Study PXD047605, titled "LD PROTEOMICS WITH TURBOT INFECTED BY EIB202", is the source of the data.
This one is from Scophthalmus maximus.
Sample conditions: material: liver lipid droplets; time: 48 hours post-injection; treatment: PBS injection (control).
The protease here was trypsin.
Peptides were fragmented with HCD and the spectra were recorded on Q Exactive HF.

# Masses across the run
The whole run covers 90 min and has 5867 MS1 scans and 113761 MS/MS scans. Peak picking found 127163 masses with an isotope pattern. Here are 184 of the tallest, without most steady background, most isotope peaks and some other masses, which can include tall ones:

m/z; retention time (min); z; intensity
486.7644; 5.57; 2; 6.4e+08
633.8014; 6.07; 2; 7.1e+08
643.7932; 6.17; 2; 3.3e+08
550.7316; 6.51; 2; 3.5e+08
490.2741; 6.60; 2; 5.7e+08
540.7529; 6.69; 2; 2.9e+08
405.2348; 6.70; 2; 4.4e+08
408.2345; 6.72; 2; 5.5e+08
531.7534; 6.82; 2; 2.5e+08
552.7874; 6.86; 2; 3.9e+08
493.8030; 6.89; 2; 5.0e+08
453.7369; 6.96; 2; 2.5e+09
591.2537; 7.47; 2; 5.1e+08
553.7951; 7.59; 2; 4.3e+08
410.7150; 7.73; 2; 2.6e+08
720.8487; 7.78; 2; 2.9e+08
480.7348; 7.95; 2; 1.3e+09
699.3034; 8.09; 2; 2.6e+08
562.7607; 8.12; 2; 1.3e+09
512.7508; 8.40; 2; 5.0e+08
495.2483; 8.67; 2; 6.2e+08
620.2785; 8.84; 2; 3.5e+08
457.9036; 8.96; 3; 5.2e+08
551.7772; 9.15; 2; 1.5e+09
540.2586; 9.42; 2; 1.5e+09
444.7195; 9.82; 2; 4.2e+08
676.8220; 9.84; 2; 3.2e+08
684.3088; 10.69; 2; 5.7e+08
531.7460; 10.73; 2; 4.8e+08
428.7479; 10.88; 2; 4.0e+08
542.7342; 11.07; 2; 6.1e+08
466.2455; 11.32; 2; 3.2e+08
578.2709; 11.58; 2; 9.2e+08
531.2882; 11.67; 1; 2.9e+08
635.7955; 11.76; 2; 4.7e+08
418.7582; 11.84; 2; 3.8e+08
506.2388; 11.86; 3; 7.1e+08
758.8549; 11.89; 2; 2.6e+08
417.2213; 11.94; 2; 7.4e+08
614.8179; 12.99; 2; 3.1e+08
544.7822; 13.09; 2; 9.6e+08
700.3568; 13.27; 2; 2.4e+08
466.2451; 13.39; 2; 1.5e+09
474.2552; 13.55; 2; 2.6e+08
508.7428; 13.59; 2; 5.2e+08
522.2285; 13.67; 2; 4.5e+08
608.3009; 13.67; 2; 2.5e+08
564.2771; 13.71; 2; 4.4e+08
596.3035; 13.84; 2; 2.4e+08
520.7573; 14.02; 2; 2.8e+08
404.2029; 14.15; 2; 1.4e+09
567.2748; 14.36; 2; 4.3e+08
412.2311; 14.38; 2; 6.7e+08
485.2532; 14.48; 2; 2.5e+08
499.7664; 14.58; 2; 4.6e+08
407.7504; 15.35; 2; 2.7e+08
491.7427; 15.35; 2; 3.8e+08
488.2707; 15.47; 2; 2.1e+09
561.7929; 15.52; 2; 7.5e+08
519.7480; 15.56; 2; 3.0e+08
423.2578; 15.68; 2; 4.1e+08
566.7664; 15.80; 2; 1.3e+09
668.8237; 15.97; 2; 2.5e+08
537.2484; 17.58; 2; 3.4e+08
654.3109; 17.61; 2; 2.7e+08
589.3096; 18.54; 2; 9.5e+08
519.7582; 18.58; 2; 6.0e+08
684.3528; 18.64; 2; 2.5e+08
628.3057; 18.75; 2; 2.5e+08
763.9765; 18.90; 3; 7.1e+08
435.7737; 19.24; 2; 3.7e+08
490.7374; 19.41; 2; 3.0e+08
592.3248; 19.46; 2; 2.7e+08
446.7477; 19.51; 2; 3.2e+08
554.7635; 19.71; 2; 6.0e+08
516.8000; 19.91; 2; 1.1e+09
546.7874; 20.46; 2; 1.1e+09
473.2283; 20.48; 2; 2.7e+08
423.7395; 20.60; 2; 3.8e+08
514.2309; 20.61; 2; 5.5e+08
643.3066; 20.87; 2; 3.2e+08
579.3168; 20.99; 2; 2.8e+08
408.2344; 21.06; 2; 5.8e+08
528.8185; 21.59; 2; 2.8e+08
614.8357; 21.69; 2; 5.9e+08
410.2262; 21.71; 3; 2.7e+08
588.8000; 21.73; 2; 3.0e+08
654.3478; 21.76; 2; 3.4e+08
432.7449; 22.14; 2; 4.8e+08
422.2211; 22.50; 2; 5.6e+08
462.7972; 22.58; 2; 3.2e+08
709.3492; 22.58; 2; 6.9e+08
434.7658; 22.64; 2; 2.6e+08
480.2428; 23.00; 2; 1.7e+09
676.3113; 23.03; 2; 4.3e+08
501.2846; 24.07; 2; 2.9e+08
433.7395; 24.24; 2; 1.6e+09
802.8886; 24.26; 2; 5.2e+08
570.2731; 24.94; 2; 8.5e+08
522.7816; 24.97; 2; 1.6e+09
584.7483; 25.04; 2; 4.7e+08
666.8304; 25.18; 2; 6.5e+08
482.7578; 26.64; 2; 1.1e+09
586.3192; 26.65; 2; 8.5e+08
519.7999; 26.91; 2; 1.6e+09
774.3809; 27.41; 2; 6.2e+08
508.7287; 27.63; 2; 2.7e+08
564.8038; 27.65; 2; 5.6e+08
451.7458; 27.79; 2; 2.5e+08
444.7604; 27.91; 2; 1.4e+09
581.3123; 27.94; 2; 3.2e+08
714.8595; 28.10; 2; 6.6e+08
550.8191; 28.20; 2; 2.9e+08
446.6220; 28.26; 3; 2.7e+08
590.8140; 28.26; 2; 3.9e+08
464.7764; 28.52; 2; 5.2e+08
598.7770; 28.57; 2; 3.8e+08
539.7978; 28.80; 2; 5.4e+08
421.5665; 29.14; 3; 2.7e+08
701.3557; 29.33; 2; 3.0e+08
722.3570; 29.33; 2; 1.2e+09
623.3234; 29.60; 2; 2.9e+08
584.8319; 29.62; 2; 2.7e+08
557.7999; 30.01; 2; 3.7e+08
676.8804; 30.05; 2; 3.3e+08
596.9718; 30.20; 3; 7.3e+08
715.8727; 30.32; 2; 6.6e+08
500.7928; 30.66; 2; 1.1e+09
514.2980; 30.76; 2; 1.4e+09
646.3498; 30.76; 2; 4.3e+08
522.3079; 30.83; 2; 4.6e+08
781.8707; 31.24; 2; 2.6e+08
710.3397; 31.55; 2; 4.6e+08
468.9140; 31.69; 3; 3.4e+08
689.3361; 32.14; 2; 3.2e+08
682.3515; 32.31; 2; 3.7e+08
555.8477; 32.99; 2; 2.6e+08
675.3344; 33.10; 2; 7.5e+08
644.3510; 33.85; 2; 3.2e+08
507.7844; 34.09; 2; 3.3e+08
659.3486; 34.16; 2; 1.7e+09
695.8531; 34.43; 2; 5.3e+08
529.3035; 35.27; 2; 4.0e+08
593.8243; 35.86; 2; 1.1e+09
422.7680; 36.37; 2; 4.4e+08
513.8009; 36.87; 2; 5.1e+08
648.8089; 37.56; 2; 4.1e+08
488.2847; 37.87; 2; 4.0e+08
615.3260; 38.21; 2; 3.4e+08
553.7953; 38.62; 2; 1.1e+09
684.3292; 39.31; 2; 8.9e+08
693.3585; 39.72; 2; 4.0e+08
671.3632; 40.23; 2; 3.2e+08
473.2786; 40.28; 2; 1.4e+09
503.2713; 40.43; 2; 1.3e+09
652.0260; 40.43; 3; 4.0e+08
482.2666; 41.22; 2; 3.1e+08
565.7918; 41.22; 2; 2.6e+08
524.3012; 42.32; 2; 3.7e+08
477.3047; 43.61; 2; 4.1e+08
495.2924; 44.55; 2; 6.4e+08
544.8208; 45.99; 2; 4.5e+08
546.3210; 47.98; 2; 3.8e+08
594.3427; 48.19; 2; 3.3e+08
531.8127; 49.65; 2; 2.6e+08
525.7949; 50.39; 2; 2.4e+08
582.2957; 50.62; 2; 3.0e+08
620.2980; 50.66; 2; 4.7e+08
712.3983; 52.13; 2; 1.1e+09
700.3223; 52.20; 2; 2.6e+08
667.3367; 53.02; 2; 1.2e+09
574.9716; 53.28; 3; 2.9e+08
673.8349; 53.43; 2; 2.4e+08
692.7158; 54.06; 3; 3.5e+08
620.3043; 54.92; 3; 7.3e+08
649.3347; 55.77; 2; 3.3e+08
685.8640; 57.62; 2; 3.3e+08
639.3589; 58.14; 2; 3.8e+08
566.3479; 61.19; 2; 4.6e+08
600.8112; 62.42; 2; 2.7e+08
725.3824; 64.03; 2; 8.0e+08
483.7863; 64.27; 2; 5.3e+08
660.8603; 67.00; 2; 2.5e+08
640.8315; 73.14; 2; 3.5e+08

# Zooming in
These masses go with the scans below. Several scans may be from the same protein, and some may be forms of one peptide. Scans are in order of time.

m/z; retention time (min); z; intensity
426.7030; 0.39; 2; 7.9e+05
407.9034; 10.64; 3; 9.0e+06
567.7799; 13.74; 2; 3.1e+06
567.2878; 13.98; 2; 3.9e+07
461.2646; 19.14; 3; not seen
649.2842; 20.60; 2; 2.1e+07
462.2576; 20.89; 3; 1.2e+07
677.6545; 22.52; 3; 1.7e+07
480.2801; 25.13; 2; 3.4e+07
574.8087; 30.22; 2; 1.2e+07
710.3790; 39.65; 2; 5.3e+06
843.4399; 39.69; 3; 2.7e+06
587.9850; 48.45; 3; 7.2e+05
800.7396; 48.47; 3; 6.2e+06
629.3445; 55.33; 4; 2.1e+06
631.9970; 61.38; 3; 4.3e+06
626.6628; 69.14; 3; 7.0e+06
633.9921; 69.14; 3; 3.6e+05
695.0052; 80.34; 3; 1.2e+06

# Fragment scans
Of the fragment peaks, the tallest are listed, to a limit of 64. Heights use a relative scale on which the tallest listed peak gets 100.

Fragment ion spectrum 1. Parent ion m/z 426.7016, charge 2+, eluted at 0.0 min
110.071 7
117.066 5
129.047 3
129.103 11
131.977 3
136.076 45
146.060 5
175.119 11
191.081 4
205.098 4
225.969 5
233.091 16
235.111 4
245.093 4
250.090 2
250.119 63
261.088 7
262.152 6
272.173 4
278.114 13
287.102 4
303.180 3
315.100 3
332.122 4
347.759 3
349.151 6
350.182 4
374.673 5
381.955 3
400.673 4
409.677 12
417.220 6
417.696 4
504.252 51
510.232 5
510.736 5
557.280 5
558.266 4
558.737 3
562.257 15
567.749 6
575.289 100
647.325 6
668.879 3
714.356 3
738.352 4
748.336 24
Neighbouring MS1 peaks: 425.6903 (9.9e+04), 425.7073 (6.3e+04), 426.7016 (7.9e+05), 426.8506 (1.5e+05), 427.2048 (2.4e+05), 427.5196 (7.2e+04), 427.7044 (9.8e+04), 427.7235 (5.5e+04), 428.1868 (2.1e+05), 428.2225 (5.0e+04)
Labelled peaks:
mz,ion
175.12,y(1)
303.18,y(2)
417.22,y(3)
504.25,y(4)
575.29,y(5)
738.35,y(6)
278.11,b(2)
349.15,b(3)
557.28,y(5)-H2O
558.27,y(5)-NH3
261.09,b(2)-NH3
332.12,b(3)-NH3
250.12,a(2)
417.70,parent-H2O++
136.08,Imm-Y
Top candidate: NYASNQR (very high, 99%)
From: Proteinase-activated receptor 1 (SMAX5B_011039, A0A2U9BTT9)

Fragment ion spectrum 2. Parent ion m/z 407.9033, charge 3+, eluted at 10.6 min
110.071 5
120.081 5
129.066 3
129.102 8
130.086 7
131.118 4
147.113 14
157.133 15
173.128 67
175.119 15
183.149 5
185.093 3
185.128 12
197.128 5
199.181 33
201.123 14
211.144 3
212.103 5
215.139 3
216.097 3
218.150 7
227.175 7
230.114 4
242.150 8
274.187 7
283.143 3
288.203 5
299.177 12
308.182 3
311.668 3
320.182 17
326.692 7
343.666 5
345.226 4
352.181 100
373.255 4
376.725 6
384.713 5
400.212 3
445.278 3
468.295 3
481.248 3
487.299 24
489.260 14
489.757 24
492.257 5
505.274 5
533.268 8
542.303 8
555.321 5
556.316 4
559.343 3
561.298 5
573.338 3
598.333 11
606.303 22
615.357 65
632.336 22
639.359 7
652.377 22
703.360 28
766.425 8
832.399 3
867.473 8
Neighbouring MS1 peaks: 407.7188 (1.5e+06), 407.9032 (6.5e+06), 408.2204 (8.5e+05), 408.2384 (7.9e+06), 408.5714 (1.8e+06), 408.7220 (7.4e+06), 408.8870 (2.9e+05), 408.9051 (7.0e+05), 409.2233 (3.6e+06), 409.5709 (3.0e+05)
Labelled peaks:
mz,ion
147.11,y(1)
218.15,y(2)
468.30,y(4)
555.32,y(5)
652.38,y(6)
326.69,y(6)++
766.43,y(7)
867.47,y(8)
227.18,b(2)
129.10,y(1)-H2O
130.09,y(1)-NH3
201.12,y(2)-NH3
489.26,y(9)-H2O++
489.76,y(9)-NH3++
199.18,a(2)
110.07,Imm-H
Top candidate: LLQTNPSHLAK (very high, 99%)
From: Proteinase-activated receptor 1 (SMAX5B_011039, A0A2U9BTT9)

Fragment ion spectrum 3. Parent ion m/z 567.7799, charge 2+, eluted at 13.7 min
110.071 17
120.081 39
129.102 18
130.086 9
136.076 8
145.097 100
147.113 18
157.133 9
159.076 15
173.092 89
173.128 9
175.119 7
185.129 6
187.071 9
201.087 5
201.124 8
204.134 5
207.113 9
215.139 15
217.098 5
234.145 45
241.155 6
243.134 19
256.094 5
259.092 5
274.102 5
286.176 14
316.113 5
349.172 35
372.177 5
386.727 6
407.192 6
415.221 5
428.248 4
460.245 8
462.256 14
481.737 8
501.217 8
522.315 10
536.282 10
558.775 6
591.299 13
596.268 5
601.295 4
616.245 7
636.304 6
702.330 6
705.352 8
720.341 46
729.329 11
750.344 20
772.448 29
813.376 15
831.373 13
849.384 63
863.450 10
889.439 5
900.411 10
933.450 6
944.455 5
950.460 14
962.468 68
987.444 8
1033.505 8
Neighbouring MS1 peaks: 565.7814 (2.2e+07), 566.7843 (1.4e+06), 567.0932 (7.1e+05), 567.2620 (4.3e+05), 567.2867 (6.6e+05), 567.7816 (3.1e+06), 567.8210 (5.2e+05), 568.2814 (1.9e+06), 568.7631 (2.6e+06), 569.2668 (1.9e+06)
Labelled peaks:
mz,ion
147.11,y(1)
234.15,y(2)
349.17,y(3)
462.26,y(4)
591.30,y(5)
720.34,y(6)
849.38,y(7)
962.47,y(8)
481.74,y(8)++
1033.51,y(9)
173.09,b(2)
286.18,b(3)
415.22,b(4)
129.10,y(1)-H2O
130.09,y(1)-NH3
702.33,y(6)-H2O
831.37,y(7)-H2O
944.46,y(8)-H2O
145.10,a(2)
558.78,parent-H2O++
157.13,int(AL-CO)
185.13,int(AL)
215.14,int(LE-CO)
243.13,int(LE)
259.09,int(EE)
372.18,int(LEE)
501.22,int(LEEE)
Top candidate: TALEEEIN[Deamidated]SK (very high, 99%)
From: Proteinase-activated receptor 1 (SMAX5B_011039, A0A2U9BTT9)

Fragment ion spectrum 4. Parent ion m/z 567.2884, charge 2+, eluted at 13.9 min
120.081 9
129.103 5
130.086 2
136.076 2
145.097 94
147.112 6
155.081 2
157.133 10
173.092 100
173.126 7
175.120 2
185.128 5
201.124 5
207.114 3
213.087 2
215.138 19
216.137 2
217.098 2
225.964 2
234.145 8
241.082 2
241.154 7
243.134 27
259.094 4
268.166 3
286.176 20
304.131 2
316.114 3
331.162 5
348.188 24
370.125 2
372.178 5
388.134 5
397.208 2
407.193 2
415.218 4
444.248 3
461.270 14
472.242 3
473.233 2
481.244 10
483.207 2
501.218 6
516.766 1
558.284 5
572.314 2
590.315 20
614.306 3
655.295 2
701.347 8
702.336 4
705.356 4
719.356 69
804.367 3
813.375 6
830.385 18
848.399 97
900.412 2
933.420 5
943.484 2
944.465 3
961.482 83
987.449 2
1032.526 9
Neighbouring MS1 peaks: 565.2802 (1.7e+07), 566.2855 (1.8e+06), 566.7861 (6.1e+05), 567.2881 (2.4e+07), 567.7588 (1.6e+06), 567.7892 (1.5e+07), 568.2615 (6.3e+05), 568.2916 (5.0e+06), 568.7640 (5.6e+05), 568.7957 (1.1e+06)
Against scan 3, the neutral mass is about 0.98 Da lighter. The peaks in common include scan 3's b(2), b(3), b(4), y(1) and y(2). Moved by the same mass: scan 3's y(3) to 348.19, y(4) to 461.27, y(5) to 590.32, y(6) to 719.36, y(7) to 848.40.
Labelled peaks:
mz,ion
147.11,y(1)
234.15,y(2)
348.19,y(3)
461.27,y(4)
590.32,y(5)
719.36,y(6)
848.40,y(7)
961.48,y(8)
481.24,y(8)++
1032.53,y(9)
516.77,y(9)++
173.09,b(2)
286.18,b(3)
415.22,b(4)
129.10,y(1)-H2O
130.09,y(1)-NH3
331.16,y(3)-NH3
444.25,y(4)-NH3
701.35,y(6)-H2O
702.34,y(6)-NH3
830.39,y(7)-H2O
944.47,y(8)-NH3
472.24,y(8)-H2O++
155.08,b(2)-H2O
268.17,b(3)-H2O
397.21,b(4)-H2O
655.30,b(6)-H2O
145.10,a(2)
558.28,parent-H2O++
157.13,int(AL-CO)
185.13,int(AL)
215.14,int(LE-CO)
241.08,int(EE-H2O)
243.13,int(LE)
259.09,int(EE)
370.13,int(EEE-H2O)
372.18,int(LEE)
388.13,int(EEE)
501.22,int(LEEE)
Top candidate: TALEEEINSK (very high, 99%)
From: Proteinase-activated receptor 1 (SMAX5B_011039, A0A2U9BTT9)

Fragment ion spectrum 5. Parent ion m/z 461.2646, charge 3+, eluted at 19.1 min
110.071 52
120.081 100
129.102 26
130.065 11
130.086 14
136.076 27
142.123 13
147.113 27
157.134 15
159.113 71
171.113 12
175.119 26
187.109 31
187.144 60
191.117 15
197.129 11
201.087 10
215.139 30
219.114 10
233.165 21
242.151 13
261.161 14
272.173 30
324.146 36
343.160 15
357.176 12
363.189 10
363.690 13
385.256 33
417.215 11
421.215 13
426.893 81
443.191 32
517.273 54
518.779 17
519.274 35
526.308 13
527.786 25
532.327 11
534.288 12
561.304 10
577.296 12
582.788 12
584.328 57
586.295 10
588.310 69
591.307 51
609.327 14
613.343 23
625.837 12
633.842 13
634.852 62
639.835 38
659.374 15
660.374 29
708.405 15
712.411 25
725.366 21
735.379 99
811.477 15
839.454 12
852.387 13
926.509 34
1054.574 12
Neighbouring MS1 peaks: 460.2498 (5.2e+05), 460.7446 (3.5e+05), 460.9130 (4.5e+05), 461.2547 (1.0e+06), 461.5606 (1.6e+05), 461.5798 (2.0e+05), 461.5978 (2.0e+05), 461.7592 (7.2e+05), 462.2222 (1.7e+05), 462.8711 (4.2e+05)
Labelled peaks:
mz,ion
147.11,y(1)
526.31,y(4)
613.34,y(5)
712.41,y(6)
811.48,y(7)
926.51,y(8)
1054.57,y(9)
527.79,y(9)++
584.33,y(10)++
634.85,y(11)++
215.14,b(2)
129.10,y(1)-H2O
130.09,y(1)-NH3
518.78,y(9)-H2O++
519.27,y(9)-NH3++
197.13,b(2)-H2O
839.45,b(8)-NH3
187.14,a(2)
343.16,int(QDV)
357.18,int(LQD)
110.07,Imm-H
Top candidate: ITLQDVVSHNKK (very high, 99%)
From: Proteinase-activated receptor 1 (SMAX5B_011039, A0A2U9BTT9)

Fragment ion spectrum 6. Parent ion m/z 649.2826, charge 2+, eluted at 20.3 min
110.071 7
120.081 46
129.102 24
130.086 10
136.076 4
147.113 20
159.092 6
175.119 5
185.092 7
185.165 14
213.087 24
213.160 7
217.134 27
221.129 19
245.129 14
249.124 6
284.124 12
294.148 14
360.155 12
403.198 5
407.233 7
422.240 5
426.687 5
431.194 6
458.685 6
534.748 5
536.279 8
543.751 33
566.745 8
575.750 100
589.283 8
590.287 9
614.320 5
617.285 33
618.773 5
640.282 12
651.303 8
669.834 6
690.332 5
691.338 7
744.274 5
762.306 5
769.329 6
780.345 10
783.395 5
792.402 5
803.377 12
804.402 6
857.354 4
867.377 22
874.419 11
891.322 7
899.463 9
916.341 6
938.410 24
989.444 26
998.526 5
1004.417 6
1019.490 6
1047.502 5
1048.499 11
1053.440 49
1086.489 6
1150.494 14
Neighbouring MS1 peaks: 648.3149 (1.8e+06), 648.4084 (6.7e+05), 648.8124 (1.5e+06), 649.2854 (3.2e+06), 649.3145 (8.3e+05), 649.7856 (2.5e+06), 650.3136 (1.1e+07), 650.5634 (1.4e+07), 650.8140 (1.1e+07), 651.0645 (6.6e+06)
Labelled peaks:
mz,ion
147.11,y(1)
294.15,y(2)
407.23,y(3)
536.28,y(4)
651.30,y(5)
780.35,y(6)
867.38,y(7)
938.41,y(8)
1053.44,y(9)
1150.49,y(10)
575.75,y(10)++
245.13,b(2)
360.16,b(3)
431.19,b(4)
1004.42,b(9)
129.10,y(1)-H2O
130.09,y(1)-NH3
803.38,y(7)-CH4SO
874.42,y(8)-CH4SO
989.44,y(9)-CH4SO
1086.49,y(10)-CH4SO
543.75,y(10)-CH4SO++
566.75,y(10)-H2O++
217.13,a(2)
403.20,a(4)
617.29,parent-CH4SO++
640.28,parent-H2O++
185.09,int(PD-CO)
213.09,int(PD)
284.12,int(PDA)
120.08,Imm-F
Top candidate: FPDASEDELM[Oxidation]K (very high, 99%)
From: Proteinase-activated receptor 1 (SMAX5B_011039, A0A2U9BTT9)

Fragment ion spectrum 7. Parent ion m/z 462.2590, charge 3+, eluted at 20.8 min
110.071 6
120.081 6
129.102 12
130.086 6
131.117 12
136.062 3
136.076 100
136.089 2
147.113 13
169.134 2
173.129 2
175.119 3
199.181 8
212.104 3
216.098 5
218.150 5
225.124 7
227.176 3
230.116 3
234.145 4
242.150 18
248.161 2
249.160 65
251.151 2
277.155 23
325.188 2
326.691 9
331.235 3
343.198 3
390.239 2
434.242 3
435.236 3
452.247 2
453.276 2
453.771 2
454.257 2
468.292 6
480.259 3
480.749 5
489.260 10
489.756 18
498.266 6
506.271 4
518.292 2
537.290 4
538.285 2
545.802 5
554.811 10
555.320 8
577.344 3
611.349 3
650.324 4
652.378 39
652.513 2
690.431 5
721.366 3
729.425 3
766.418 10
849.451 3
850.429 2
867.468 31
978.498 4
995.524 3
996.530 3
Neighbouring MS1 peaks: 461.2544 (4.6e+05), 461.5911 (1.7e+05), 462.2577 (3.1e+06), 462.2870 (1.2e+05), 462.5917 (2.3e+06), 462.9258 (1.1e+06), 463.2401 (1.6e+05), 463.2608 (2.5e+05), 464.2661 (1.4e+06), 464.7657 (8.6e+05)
Relative to scan 2, this peptide measures about 163.07 Da heavier. Recurring here: scan 2's y(1), y(2), y(4), y(5), y(6), y(6)++, y(7) and y(8). Moved by the same mass: scan 2's b(2) to 390.24 (b(3) here).
Labelled peaks:
mz,ion
147.11,y(1)
218.15,y(2)
331.24,y(3)
468.29,y(4)
555.32,y(5)
652.38,y(6)
326.69,y(6)++
766.42,y(7)
867.47,y(8)
434.24,y(8)++
995.52,y(9)
498.27,y(9)++
554.81,y(10)++
611.35,y(11)++
277.16,b(2)
390.24,b(3)
518.29,b(4)
129.10,y(1)-H2O
130.09,y(1)-NH3
849.45,y(8)-H2O
850.43,y(8)-NH3
978.50,y(9)-NH3
489.26,y(9)-H2O++
489.76,y(9)-NH3++
545.80,y(10)-H2O++
249.16,a(2)
199.18,int(LL-CO)
212.10,int(NP)
216.10,int(TN)
227.18,int(LL)
242.15,int(LQ)
251.15,int(HL)
325.19,int(LQT-H2O)
343.20,int(LQT)
435.24,int(PSHL)
506.27,int(PSHLA)
110.07,Imm-H
136.08,Imm-Y
996.53,y(9) iso1
Top candidate: YLLQTNPSHLAK (very high, 99%)
From: Proteinase-activated receptor 1 (SMAX5B_011039, A0A2U9BTT9)

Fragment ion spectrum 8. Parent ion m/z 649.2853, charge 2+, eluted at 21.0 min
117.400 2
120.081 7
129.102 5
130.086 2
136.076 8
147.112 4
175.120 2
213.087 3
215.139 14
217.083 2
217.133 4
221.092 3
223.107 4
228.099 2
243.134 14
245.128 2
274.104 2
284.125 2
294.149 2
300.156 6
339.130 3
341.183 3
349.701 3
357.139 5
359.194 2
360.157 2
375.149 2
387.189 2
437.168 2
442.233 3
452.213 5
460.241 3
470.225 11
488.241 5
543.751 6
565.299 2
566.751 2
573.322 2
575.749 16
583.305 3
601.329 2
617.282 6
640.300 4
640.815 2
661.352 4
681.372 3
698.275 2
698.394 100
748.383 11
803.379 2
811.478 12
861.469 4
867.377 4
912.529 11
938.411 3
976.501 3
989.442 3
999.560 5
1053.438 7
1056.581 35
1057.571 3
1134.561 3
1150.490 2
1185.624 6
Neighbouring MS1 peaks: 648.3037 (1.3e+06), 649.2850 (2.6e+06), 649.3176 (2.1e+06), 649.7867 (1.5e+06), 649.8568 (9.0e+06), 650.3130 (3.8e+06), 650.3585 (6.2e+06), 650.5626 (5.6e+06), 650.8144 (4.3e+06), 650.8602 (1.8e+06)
The same precursor as scan 6. The peaks in common include scan 6's b(3), y(1), y(2), y(7), y(8), y(9), y(10) and y(10)++.
Labelled peaks:
mz,ion
147.11,y(1)
294.15,y(2)
867.38,y(7)
938.41,y(8)
1053.44,y(9)
1150.49,y(10)
575.75,y(10)++
245.13,b(2)
360.16,b(3)
129.10,y(1)-H2O
130.09,y(1)-NH3
803.38,y(7)-CH4SO
989.44,y(9)-CH4SO
543.75,y(10)-CH4SO++
217.13,a(2)
617.28,parent-CH4SO++
120.08,Imm-F
Top candidate: FPDASEDELM[Oxidation]K (high, 90%)
From: Proteinase-activated receptor 1 (SMAX5B_011039, A0A2U9BTT9)

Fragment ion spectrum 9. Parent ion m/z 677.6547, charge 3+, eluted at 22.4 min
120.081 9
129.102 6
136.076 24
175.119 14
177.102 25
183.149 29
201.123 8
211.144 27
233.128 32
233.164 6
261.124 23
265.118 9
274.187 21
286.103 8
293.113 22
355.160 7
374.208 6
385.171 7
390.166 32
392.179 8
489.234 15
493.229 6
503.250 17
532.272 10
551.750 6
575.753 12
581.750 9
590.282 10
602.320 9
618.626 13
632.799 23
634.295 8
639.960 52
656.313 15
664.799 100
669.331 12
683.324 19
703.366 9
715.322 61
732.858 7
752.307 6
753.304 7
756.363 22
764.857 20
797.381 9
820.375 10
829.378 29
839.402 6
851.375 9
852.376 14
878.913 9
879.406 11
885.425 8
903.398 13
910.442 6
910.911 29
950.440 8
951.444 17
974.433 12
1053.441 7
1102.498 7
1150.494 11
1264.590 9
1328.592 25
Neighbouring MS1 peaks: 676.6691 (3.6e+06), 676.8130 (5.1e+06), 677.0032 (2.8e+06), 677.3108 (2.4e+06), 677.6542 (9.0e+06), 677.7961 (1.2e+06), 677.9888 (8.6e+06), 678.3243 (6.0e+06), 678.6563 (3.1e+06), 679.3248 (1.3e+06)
Labelled peaks:
mz,ion
175.12,y(1)
274.19,y(2)
532.27,y(4)
669.33,y(5)
756.36,y(6)
903.40,y(7)
974.43,y(8)
1102.50,y(9)
551.75,y(9)++
1328.59,y(11)
664.80,y(11)++
715.32,y(12)++
764.86,y(13)++
829.38,y(14)++
910.91,y(15)++
639.96,y(16)+++
211.14,b(2)
374.21,b(3)
503.25,b(4)
602.32,b(5)
703.37,b(6)
839.40,y(7)-CH4SO
910.44,y(8)-CH4SO
1264.59,y(11)-CH4SO
632.80,y(11)-CH4SO++
683.32,y(12)-CH4SO++
732.86,y(13)-CH4SO++
797.38,y(14)-CH4SO++
820.38,y(14)-H2O++
878.91,y(15)-CH4SO++
183.15,a(2)
201.12,int(VT)
233.13,int(PY-CO)
261.12,int(PY)
265.12,int(YE-CO)
293.11,int(YE)
355.16,int(PEQ)
390.17,int(PYE)
392.18,int(YEV)
489.23,int(PYEV)
493.23,int(YEVT)
590.28,int(PYEVT)
136.08,Imm-Y
879.41,y(15)-CH4SO++ iso1
Top candidate: LPYEVTPEQAM[Oxidation]SHEEVR (very high, 99%)
From: Proteinase-activated receptor 1 (SMAX5B_011039, A0A2U9BTT9)

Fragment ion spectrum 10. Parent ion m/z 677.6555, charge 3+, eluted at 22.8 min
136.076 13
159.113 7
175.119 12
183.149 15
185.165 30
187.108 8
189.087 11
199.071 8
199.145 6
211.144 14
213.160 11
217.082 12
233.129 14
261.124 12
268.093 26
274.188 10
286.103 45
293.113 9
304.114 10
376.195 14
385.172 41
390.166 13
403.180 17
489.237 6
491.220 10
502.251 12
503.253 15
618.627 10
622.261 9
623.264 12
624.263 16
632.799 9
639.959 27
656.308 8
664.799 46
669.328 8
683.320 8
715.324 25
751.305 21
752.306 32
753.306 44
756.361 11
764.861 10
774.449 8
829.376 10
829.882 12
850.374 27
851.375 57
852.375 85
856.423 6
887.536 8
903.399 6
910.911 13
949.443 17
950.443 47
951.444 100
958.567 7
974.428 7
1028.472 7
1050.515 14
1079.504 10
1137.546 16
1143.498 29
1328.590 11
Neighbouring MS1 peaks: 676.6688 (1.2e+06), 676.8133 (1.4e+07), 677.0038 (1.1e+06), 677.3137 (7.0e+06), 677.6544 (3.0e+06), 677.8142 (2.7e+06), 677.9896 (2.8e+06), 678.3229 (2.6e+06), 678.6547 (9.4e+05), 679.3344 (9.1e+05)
Same precursor as scan 9 and at about the same time. The peaks in common include scan 9's y(8), y(11), y(11)++, y(12)++, y(13)++, y(14)++, y(15)++ and y(16)+++.
Labelled peaks:
mz,ion
175.12,y(1)
274.19,y(2)
669.33,y(5)
756.36,y(6)
903.40,y(7)
974.43,y(8)
1328.59,y(11)
664.80,y(11)++
715.32,y(12)++
764.86,y(13)++
829.38,y(14)++
910.91,y(15)++
639.96,y(16)+++
211.14,b(2)
503.25,b(4)
632.80,y(11)-CH4SO++
683.32,y(12)-CH4SO++
183.15,a(2)
390.17,int(PYE)
489.24,int(PYEV)
136.08,Imm-Y
829.88,y(14)++ iso1
Top candidate: LPYEVTPEQAM[Oxidation]SHEEVR (very high, 99%)
From: Proteinase-activated receptor 1 (SMAX5B_011039, A0A2U9BTT9)
Likely interfering peptide: DTSVVVEMDNSR [z=2] - b(2) 217.08, b(3) 304.11, y(3) 376.20, b(4) 403.18, y(4) 491.22, b(5) 502.25, y(5) 622.26, y(6) 751.31, y(7) 850.37, y(8) 949.44

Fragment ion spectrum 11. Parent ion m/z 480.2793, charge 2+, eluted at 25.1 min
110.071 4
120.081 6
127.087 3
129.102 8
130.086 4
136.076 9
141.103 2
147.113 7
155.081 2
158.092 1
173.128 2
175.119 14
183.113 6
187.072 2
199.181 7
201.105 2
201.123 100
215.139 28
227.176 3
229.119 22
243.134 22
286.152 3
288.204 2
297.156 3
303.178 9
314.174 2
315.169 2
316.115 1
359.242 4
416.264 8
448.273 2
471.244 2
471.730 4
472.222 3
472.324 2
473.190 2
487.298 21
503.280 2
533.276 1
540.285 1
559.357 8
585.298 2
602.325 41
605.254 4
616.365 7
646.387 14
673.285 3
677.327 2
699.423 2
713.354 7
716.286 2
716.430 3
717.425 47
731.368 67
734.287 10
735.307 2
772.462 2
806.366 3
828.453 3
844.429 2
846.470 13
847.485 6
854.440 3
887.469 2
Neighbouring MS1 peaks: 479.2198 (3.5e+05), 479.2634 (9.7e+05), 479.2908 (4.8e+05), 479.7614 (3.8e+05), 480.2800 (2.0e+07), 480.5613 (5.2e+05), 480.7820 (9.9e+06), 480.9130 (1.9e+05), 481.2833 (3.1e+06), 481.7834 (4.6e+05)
Labelled peaks:
mz,ion
175.12,y(1)
288.20,y(2)
359.24,y(3)
472.32,y(4)
559.36,y(5)
646.39,y(6)
717.43,y(7)
846.47,y(8)
243.13,b(2)
314.17,b(3)
158.09,y(1)-NH3
699.42,y(7)-H2O
828.45,y(8)-H2O
215.14,a(2)
Top candidate: LEASSLALR (very high, 99%)
From: Proteinase-activated receptor 1 (SMAX5B_011039, A0A2U9BTT9)
Likely interfering peptide: DLEDALQR [z=2] - b(2) 229.12, y(2) 303.18, y(3) 416.26, b(4) 473.19, y(4) 487.30, y(5) 602.33, y(6) 731.37

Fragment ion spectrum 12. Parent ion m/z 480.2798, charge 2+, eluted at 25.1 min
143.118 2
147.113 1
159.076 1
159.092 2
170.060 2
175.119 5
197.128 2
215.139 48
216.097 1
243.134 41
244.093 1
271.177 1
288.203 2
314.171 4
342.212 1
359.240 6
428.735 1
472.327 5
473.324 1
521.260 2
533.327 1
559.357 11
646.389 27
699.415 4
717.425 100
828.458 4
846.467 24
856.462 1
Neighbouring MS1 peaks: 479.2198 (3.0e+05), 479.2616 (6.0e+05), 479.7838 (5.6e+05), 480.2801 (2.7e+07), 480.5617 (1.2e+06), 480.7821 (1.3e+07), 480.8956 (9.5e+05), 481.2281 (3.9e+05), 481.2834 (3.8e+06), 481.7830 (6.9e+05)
The same precursor as scan 11 and at about the same time. The peaks in common include scan 11's y(1), y(2), y(3), y(4), y(5), y(6), y(7) and y(8).
Labelled peaks:
mz,ion
175.12,y(1)
288.20,y(2)
359.24,y(3)
472.33,y(4)
559.36,y(5)
646.39,y(6)
717.43,y(7)
846.47,y(8)
243.13,b(2)
314.17,b(3)
271.18,y(2)-NH3
342.21,y(3)-NH3
699.42,y(7)-H2O
828.46,y(8)-H2O
215.14,a(2)
159.08,int(AS)
Top candidate: LEASSLALR (very high, 99%)
From: Proteinase-activated receptor 1 (SMAX5B_011039, A0A2U9BTT9)

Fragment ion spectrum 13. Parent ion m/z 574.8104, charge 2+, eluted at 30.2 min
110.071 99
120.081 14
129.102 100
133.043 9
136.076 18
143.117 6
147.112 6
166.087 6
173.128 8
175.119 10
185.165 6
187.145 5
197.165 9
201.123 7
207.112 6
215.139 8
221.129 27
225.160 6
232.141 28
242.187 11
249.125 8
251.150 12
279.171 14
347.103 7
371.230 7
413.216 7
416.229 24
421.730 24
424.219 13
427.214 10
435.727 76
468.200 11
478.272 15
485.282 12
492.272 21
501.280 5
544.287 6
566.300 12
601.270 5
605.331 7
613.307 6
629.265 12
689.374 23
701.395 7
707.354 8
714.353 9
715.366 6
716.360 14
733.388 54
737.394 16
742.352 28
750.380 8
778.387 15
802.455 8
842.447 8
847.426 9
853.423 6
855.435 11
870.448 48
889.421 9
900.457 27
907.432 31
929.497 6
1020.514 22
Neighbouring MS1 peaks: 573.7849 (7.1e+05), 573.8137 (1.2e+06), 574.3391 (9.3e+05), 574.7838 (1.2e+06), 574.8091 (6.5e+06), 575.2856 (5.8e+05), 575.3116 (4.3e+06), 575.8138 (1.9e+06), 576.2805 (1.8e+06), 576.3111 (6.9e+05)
Labelled peaks:
mz,ion
166.09,y(1)
279.17,y(2)
416.23,y(3)
544.29,y(4)
707.35,y(5)
778.39,y(6)
907.43,y(7)
1020.51,y(8)
242.19,b(2)
371.23,b(3)
605.33,b(5)
733.39,b(6)
870.45,b(7)
435.73,b(7)++
492.27,b(8)++
889.42,y(7)-H2O
225.16,b(2)-NH3
716.36,b(6)-NH3
853.42,b(7)-NH3
427.21,b(7)-NH3++
842.45,a(7)
566.30,parent-NH3++
251.15,int(HL)
110.07,Imm-H
120.08,Imm-F
136.08,Imm-Y
Top candidate: KLEAYQHLF (very high, 99%)
From: Proteinase-activated receptor 1 (SMAX5B_011039, A0A2U9BTT9)

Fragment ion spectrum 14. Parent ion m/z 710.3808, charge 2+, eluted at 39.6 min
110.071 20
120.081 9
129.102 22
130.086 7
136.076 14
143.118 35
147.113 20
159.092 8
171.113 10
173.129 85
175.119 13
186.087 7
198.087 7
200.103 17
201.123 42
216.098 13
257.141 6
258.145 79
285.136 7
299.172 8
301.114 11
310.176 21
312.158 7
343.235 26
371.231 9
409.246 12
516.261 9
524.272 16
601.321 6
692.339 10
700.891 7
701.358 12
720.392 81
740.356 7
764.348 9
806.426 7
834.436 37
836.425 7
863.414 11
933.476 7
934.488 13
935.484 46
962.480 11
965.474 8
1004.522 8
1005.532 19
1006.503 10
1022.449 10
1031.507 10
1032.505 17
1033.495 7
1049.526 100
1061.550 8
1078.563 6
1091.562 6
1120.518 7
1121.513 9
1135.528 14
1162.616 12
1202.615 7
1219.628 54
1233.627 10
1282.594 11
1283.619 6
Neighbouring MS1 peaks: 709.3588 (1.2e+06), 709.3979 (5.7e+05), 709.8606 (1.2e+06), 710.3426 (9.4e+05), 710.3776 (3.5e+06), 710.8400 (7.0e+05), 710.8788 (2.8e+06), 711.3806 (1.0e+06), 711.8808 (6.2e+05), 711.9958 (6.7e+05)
Labelled peaks:
mz,ion
147.11,y(1)
310.18,y(2)
409.25,y(3)
524.27,y(4)
720.39,y(6)
834.44,y(7)
935.48,y(8)
1049.53,y(9)
1162.62,y(10)
1219.63,y(11)
201.12,b(2)
258.15,b(3)
371.23,b(4)
129.10,y(1)-H2O
130.09,y(1)-NH3
1031.51,y(9)-H2O
1032.51,y(9)-NH3
516.26,y(9)-H2O++
1202.62,y(11)-NH3
173.13,a(2)
343.24,a(4)
143.12,int(LG-CO)
171.11,int(LG)
198.09,int(NT-H2O)
216.10,int(NT)
312.16,int(PVD)
136.08,Imm-Y
Top candidate: SLGINTNPVDVYK (very high, 99%)
From: Proteinase-activated receptor 1 (SMAX5B_011039, A0A2U9BTT9)
Likely interfering peptide: QNPSFTYEVVVVDDGSKDK [z=3] - y(7) 764.35, y(8) 863.41, y(9) 962.48, y(10) 1061.55

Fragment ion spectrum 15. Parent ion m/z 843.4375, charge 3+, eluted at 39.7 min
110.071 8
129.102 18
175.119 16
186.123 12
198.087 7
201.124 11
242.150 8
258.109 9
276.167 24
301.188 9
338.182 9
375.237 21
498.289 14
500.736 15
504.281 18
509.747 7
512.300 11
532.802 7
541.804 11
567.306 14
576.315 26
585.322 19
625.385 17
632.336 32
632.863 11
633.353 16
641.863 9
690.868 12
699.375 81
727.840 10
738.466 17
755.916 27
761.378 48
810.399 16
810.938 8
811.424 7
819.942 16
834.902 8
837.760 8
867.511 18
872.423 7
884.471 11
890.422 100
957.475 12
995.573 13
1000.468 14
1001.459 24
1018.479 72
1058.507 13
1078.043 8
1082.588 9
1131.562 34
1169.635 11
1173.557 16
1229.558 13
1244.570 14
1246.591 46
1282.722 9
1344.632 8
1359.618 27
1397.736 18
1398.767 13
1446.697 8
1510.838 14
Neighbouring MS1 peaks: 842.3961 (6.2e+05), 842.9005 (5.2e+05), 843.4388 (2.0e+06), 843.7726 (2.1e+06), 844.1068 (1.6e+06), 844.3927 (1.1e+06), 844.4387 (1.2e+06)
Labelled peaks:
mz,ion
175.12,y(1)
504.28,y(4)
632.34,y(5)
761.38,y(6)
890.42,y(7)
1018.48,y(8)
509.75,y(8)++
1131.56,y(9)
1246.59,y(10)
1446.70,y(12)
276.17,b(2)
375.24,b(3)
512.30,b(4)
625.39,b(5)
738.47,b(6)
867.51,b(7)
995.57,b(8)
498.29,b(8)++
1082.59,b(9)
541.80,b(9)++
1169.64,b(10)
585.32,b(10)++
1282.72,b(11)
641.86,b(11)++
1397.74,b(12)
699.38,b(12)++
1510.84,b(13)
755.92,b(13)++
819.94,b(14)++
884.47,b(15)++
872.42,y(7)-H2O
1000.47,y(8)-H2O
1001.46,y(8)-NH3
500.74,y(8)-H2O++
1229.56,y(10)-NH3
532.80,b(9)-H2O++
576.32,b(10)-H2O++
632.86,b(11)-H2O++
633.35,b(11)-NH3++
690.87,b(12)-NH3++
810.94,b(14)-H2O++
811.42,b(14)-NH3++
837.76,parent-NH3+++
201.12,int(SL)
242.15,int(LQ)
258.11,int(EQ)
110.07,Imm-H
Top candidate: KFVHLLEQSSLDLQEEQEVTR (very high, 99%)
From: Proteinase-activated receptor 1 (SMAX5B_011039, A0A2U9BTT9)

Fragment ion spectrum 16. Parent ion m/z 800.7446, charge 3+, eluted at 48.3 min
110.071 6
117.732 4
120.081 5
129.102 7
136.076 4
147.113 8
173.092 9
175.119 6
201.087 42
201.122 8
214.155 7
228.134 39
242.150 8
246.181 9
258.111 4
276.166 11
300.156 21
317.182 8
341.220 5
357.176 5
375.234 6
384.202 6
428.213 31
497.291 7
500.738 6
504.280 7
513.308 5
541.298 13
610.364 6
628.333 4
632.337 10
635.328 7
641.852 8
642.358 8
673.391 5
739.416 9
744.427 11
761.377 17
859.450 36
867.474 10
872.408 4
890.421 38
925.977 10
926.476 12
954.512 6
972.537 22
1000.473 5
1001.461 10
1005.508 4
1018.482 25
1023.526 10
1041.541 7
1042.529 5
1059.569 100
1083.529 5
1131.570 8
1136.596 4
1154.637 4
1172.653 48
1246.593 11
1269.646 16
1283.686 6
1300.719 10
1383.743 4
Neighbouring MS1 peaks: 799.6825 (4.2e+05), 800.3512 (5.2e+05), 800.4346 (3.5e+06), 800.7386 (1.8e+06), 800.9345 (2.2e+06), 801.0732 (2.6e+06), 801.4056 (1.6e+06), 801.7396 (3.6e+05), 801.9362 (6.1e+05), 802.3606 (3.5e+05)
Relative to scan 15, this peptide measures about 128.08 Da lighter. Recurring here: scan 15's y(1), y(4), y(5), y(6), y(7), y(8), y(9) and y(10). Shifted by that mass: that scan's b(7) to 739.42 (b(6) here), b(8) to 867.47 (b(7) here), b(9) to 954.51 (b(8) here), b(10) to 1041.54 (b(9) here), b(11) to 1154.64 (b(10) here).
Labelled peaks:
mz,ion
175.12,y(1)
276.17,y(2)
375.23,y(3)
504.28,y(4)
632.34,y(5)
761.38,y(6)
890.42,y(7)
1018.48,y(8)
1131.57,y(9)
1246.59,y(10)
384.20,b(3)
497.29,b(4)
610.36,b(5)
739.42,b(6)
867.47,b(7)
954.51,b(8)
1041.54,b(9)
1154.64,b(10)
1269.65,b(11)
635.33,b(11)++
872.41,y(7)-H2O
1000.47,y(8)-H2O
1001.46,y(8)-NH3
500.74,y(8)-H2O++
1023.53,b(9)-H2O
1136.60,b(10)-H2O
357.18,int(DLQ)
110.07,Imm-H
120.08,Imm-F
Top candidate: FVHLLEQSSLDLQEEQEVTR (high, 90%)
From: Proteinase-activated receptor 1 (SMAX5B_011039, A0A2U9BTT9)
Likely interfering peptide: AEVQISIDANEAIVK [z=2] - y(1) 147.11, b(2) 201.09, y(2) 246.18, b(3) 300.16, b(4) 428.21, b(5) 541.30, b(6) 628.33, y(6) 673.39, y(7) 744.43, y(8) 859.45, y(9) 972.54, y(10) 1059.57, y(11) 1172.65, y(12) 1300.72

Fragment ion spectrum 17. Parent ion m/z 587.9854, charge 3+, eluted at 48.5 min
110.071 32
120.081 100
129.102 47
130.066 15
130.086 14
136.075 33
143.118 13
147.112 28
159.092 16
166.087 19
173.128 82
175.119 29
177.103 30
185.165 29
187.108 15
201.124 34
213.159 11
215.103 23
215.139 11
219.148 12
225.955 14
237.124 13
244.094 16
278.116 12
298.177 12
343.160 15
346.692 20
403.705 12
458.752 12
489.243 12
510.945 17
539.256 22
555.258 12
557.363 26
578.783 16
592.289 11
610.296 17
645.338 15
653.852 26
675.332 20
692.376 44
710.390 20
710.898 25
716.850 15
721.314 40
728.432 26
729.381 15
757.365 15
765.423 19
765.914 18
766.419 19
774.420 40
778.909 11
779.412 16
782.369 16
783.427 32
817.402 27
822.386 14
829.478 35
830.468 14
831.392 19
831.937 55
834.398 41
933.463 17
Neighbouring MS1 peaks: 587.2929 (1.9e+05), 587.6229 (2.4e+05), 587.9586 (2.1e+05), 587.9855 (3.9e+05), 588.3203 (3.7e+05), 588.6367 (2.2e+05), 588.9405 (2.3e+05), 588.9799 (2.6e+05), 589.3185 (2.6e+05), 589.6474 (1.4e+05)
Labelled peaks:
mz,ion
147.11,y(1)
557.36,y(5)
728.43,y(7)
829.48,y(8)
653.85,y(12)++
710.39,y(13)++
774.42,y(14)++
831.94,y(15)++
215.10,b(2)
343.16,b(3)
721.31,b(6)
834.40,b(7)
933.46,b(8)
129.10,y(1)-H2O
130.09,y(1)-NH3
645.34,y(12)-NH3++
765.42,y(14)-H2O++
765.91,y(14)-NH3++
187.11,a(2)
298.18,int(PTV)
710.90,y(13)++ iso1
766.42,y(14)-NH3++ iso1
Top candidate: VDQIQDIVTGNPTVIK with a sodium ion in place of a proton (+21.982 Da); the site is not settled (high, 90%)
From: Proteinase-activated receptor 1 (SMAX5B_011039, A0A2U9BTT9)

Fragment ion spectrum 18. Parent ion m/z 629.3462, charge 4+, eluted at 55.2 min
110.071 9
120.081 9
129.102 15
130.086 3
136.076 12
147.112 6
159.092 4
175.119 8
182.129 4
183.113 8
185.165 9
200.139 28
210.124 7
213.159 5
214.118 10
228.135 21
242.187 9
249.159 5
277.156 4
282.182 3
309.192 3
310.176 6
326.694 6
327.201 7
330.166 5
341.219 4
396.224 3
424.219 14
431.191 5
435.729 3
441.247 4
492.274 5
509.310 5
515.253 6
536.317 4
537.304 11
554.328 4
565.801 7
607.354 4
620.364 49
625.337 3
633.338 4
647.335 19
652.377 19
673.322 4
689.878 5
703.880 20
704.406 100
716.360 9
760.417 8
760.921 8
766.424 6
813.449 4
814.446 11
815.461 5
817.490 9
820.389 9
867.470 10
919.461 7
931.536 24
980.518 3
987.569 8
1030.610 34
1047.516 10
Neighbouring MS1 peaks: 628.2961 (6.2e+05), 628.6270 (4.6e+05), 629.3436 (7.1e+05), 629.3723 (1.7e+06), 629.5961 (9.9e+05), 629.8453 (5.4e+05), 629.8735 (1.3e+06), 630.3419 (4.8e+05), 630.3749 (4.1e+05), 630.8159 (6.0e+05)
Relative to scan 7, this peptide measures about 1129.60 Da heavier. The peaks in common include scan 7's y(1), y(6), y(6)++, y(7) and y(8).
Labelled peaks:
mz,ion
147.11,y(1)
652.38,y(6)
326.69,y(6)++
766.42,y(7)
867.47,y(8)
242.19,b(2)
435.73,b(7)++
492.27,b(8)++
565.80,b(9)++
647.34,b(10)++
703.88,b(11)++
760.42,b(12)++
980.52,b(16)++
129.10,y(1)-H2O
130.09,y(1)-NH3
200.14,y(2)-H2O
814.45,y(14)-NH3++
716.36,b(6)-NH3
110.07,Imm-H
120.08,Imm-F
136.08,Imm-Y
760.92,b(12)++ iso1
Top candidate: KLEAYQHLFYLLQTNPSHLAK (very high, 99%)
From: Proteinase-activated receptor 1 (SMAX5B_011039, A0A2U9BTT9)
Likely interfering peptide: QVVNIPSFVVR [z=2] - y(1) 175.12, b(2) 228.14, b(3) 327.20, b(4) 441.25, b(5) 554.33, y(5) 607.35, y(6) 704.41, y(7) 817.49, y(8) 931.54, y(9) 1030.61

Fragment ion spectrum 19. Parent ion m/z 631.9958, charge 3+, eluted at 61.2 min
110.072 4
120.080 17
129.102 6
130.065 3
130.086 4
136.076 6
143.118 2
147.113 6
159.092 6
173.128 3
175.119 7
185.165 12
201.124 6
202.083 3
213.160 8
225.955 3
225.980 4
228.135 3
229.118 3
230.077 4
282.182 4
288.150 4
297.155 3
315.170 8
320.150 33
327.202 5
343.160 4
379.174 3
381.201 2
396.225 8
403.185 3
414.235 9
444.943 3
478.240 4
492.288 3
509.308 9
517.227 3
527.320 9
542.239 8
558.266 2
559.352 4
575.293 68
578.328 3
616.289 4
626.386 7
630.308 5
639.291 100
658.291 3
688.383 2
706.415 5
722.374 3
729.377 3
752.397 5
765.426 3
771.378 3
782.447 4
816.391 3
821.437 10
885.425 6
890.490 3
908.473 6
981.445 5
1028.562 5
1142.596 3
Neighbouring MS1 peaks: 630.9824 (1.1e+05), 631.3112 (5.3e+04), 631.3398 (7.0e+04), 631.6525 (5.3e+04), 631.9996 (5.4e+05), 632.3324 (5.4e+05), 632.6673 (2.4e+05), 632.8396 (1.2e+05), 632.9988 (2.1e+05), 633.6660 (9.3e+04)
Labelled peaks:
mz,ion
175.12,y(1)
379.17,y(3)
542.24,y(4)
639.29,y(5)
320.15,y(5)++
981.45,y(8)
213.16,b(2)
327.20,b(3)
414.24,b(4)
527.32,b(5)
626.39,b(6)
1028.56,b(10)
1142.60,b(11)
478.24,y(4)-CH4SO
575.29,y(5)-CH4SO
288.15,y(5)-CH4SO++
396.23,b(4)-H2O
509.31,b(5)-H2O
782.45,b(8)-H2O
185.17,a(2)
173.13,int(SI-CO)
201.12,int(SI)
202.08,int(NS)
228.14,int(LN)
229.12,int(LD)
230.08,int(DN)
343.16,int(LDN)
403.19,int(SSLD)
136.08,Imm-Y
Top candidate: VLNSIVSSLDNIPYGM[Oxidation]R (very high, 99%)
From: Proteinase-activated receptor 1 (SMAX5B_011039, A0A2U9BTT9)

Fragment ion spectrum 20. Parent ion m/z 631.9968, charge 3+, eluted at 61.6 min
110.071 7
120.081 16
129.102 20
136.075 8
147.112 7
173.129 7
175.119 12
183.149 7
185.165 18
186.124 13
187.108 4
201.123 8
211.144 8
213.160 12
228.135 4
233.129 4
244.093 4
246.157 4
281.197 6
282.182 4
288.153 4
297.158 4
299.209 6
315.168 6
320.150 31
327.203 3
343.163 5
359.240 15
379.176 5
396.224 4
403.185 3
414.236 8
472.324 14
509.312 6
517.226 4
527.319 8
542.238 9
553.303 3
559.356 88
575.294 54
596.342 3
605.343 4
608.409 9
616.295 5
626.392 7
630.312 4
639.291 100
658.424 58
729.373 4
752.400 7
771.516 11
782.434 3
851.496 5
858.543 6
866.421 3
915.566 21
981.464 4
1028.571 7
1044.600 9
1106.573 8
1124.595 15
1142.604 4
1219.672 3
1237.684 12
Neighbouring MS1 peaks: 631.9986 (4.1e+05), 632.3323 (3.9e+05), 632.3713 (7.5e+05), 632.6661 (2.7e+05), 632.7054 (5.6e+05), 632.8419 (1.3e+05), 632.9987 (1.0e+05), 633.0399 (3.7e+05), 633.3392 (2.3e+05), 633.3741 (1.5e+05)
The same precursor as scan 19 and at about the same time. Shared peaks include scan 19's b(6), b(10), b(11), y(1), y(3), y(4), y(5) and y(5)++.
Labelled peaks:
mz,ion
175.12,y(1)
379.18,y(3)
542.24,y(4)
639.29,y(5)
320.15,y(5)++
866.42,y(7)
213.16,b(2)
327.20,b(3)
414.24,b(4)
527.32,b(5)
626.39,b(6)
1028.57,b(10)
1142.60,b(11)
575.29,y(5)-CH4SO
288.15,y(5)-CH4SO++
396.22,b(4)-H2O
509.31,b(5)-H2O
782.43,b(8)-H2O
1124.60,b(11)-H2O
1237.68,b(12)-H2O
185.17,a(2)
299.21,a(3)
297.16,int(LNS-H2O)
315.17,int(LNS)
343.16,int(LDN)
403.19,int(SSLD)
136.08,Imm-Y
Top candidate: VLNSIVSSLDNIPYGM[Oxidation]R (very high, 99%)
From: Proteinase-activated receptor 1 (SMAX5B_011039, A0A2U9BTT9)

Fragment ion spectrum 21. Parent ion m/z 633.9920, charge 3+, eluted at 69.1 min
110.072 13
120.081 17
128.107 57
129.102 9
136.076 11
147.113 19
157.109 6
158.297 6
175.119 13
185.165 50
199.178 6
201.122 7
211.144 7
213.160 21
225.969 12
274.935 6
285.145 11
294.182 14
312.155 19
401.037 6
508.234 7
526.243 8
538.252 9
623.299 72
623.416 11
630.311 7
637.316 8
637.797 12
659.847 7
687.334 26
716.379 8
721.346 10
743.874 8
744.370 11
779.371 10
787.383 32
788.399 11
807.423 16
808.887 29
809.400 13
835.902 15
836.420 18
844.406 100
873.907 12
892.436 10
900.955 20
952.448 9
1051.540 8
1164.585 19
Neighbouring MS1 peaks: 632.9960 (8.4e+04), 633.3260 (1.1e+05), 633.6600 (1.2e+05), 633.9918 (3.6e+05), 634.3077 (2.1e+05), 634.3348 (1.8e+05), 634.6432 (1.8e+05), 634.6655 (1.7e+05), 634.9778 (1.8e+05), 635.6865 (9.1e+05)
Labelled peaks:
mz,ion
175.12,y(1)
526.24,y(4)
623.30,y(5)
312.16,y(5)++
637.80,y(11)++
687.33,y(12)++
743.87,y(13)++
787.38,y(14)++
844.41,y(15)++
900.96,y(16)++
213.16,b(2)
1164.59,b(11)
157.11,y(1)-H2O
508.23,y(4)-H2O
835.90,y(15)-NH3++
892.44,y(16)-NH3++
185.17,a(2)
201.12,int(SI)
211.14,int(IP)
136.08,Imm-Y
744.37,y(13)++ iso1
Top candidate: VLNSIVSSLDNIPYGMR with a sodium ion in place of a proton (+21.982 Da); the site is not settled (high, 90%)
From: Proteinase-activated receptor 1 (SMAX5B_011039, A0A2U9BTT9)

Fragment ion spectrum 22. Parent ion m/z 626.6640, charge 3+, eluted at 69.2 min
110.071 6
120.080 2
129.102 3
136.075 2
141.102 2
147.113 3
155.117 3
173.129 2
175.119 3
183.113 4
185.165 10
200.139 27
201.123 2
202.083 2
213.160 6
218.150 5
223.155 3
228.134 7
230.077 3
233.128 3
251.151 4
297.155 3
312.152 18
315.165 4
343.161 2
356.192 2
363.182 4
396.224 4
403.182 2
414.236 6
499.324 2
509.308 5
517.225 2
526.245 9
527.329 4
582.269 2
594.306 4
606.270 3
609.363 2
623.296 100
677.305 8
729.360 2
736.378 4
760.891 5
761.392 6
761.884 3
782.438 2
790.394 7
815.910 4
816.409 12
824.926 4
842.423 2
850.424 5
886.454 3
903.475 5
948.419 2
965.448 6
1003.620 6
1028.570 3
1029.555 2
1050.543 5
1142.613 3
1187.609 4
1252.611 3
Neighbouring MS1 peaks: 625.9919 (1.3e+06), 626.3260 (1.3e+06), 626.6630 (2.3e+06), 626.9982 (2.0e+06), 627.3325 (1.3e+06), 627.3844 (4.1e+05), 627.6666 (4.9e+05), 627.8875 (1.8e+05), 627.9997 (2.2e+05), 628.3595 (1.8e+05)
Against scan 19, the neutral mass is about 16.00 Da lighter. Shared peaks include that scan's b(2), b(4), b(10), b(11) and y(1). Moved by the same mass, divided by the ion's charge: scan 19's y(3) to 363.18, y(4) to 526.25, y(5) to 623.30, y(5)++ to 312.15, y(8) to 965.45.
Labelled peaks:
mz,ion
175.12,y(1)
363.18,y(3)
526.25,y(4)
623.30,y(5)
312.15,y(5)++
736.38,y(6)
850.42,y(7)
965.45,y(8)
1252.61,y(11)
213.16,b(2)
414.24,b(4)
1028.57,b(10)
1142.61,b(11)
606.27,y(5)-NH3
948.42,y(8)-NH3
396.22,b(4)-H2O
509.31,b(5)-H2O
609.36,b(6)-NH3
782.44,b(8)-H2O
185.17,a(2)
173.13,int(SI-CO)
183.11,int(SI-H2O)
200.14,int(LN-CO)
201.12,int(SI)
202.08,int(NS)
228.13,int(LN)
230.08,int(DN)
297.16,int(LNS-H2O)
315.17,int(LNS)
343.16,int(LDN)
403.18,int(SSLD)
136.08,Imm-Y
Top candidate: VLNSIVSSLDNIPYGMR (very high, 99%)
From: Proteinase-activated receptor 1 (SMAX5B_011039, A0A2U9BTT9)

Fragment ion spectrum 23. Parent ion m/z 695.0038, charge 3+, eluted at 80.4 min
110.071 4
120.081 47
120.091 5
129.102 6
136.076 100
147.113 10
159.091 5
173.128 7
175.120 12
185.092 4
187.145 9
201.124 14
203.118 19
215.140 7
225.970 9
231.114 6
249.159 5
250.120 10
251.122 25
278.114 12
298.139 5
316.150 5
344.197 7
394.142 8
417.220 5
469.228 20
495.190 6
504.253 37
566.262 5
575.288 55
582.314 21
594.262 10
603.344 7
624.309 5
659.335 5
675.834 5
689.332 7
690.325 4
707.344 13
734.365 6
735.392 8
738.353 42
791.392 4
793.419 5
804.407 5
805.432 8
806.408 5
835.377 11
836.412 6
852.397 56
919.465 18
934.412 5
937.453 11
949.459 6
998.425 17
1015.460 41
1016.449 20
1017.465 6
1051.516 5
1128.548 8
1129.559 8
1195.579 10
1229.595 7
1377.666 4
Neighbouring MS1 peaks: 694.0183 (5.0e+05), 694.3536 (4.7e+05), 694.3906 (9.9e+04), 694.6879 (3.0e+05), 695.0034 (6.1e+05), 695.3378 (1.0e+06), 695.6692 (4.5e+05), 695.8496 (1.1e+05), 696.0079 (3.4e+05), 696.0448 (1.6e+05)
Against scan 1, the neutral mass is about 1230.60 Da heavier. Recurring here: scan 1's y(1), y(3), y(4), y(5) and y(6).
Labelled peaks:
mz,ion
175.12,y(1)
417.22,y(3)
504.25,y(4)
575.29,y(5)
738.35,y(6)
852.40,y(7)
1015.46,y(8)
1128.55,y(9)
1229.60,y(10)
394.14,b(3)
495.19,b(4)
594.26,b(5)
707.34,b(6)
835.38,y(7)-NH3
998.43,y(8)-NH3
836.41,b(7)-H2O
937.45,b(8)-H2O
251.12,a(2)
566.26,a(5)
689.33,parent-NH3+++
173.13,int(TV-CO)
187.15,int(TL-CO)
201.12,int(TV)
215.14,int(TL)
250.12,int(YN-CO)
278.11,int(YN)
298.14,int(DTV-H2O)
316.15,int(DTV)
120.08,Imm-F
136.08,Imm-Y
1129.56,y(9) iso1
Top candidate: FMDTVIFTLYNYASNQR (very high, 99%)
From: Proteinase-activated receptor 1 (SMAX5B_011039, A0A2U9BTT9)

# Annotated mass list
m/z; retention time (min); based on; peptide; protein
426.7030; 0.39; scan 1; NYASNQR; Proteinase-activated receptor 1 (A0A2U9BTT9)
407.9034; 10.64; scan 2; LLQTNPSHLAK; Proteinase-activated receptor 1 (A0A2U9BTT9)
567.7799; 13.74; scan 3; TALEEEIN[Deamidated]SK; Proteinase-activated receptor 1 (A0A2U9BTT9)
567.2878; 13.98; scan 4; TALEEEINSK; Proteinase-activated receptor 1 (A0A2U9BTT9)
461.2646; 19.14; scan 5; ITLQDVVSHNKK; Proteinase-activated receptor 1 (A0A2U9BTT9)
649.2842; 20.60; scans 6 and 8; FPDASEDELM[Oxidation]K; Proteinase-activated receptor 1 (A0A2U9BTT9)
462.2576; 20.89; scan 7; YLLQTNPSHLAK; Proteinase-activated receptor 1 (A0A2U9BTT9)
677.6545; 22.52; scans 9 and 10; LPYEVTPEQAM[Oxidation]SHEEVR; Proteinase-activated receptor 1 (A0A2U9BTT9)
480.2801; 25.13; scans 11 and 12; LEASSLALR; Proteinase-activated receptor 1 (A0A2U9BTT9)
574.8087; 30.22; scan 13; KLEAYQHLF; Proteinase-activated receptor 1 (A0A2U9BTT9)
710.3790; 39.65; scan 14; SLGINTNPVDVYK; Proteinase-activated receptor 1 (A0A2U9BTT9)
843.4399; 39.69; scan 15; KFVHLLEQSSLDLQEEQEVTR; Proteinase-activated receptor 1 (A0A2U9BTT9)
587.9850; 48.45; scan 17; VDQIQDIVTGNPTVIK with a sodium ion in place of a proton (+21.982 Da) (unlocalised); Proteinase-activated receptor 1 (A0A2U9BTT9)
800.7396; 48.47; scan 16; FVHLLEQSSLDLQEEQEVTR; Proteinase-activated receptor 1 (A0A2U9BTT9)
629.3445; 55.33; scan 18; KLEAYQHLFYLLQTNPSHLAK; Proteinase-activated receptor 1 (A0A2U9BTT9)
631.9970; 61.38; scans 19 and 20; VLNSIVSSLDNIPYGM[Oxidation]R; Proteinase-activated receptor 1 (A0A2U9BTT9)
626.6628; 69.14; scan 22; VLNSIVSSLDNIPYGMR; Proteinase-activated receptor 1 (A0A2U9BTT9)
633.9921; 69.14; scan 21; VLNSIVSSLDNIPYGMR with a sodium ion in place of a proton (+21.982 Da); the site is not settled; Proteinase-activated receptor 1 (A0A2U9BTT9)
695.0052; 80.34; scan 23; FMDTVIFTLYNYASNQR; Proteinase-activated receptor 1 (A0A2U9BTT9)

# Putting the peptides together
- Scans 1, 2, 3, 4, 5, 6, 7, 8, 9, 10, 11, 12, 13, 14, 15, 16, 17, 18, 19, 20, 21, 22 and 23: 16 peptides of Proteinase-activated receptor 1 (SMAX5B_011039, A0A2U9BTT9). These scans cover residues 870-890, 924-935, 966-986, 999-1015, 1026-1051, 1082-1094, 1110-1126, 1129-1137, 1143-1159 and 1173-1183 of its 2052 residues.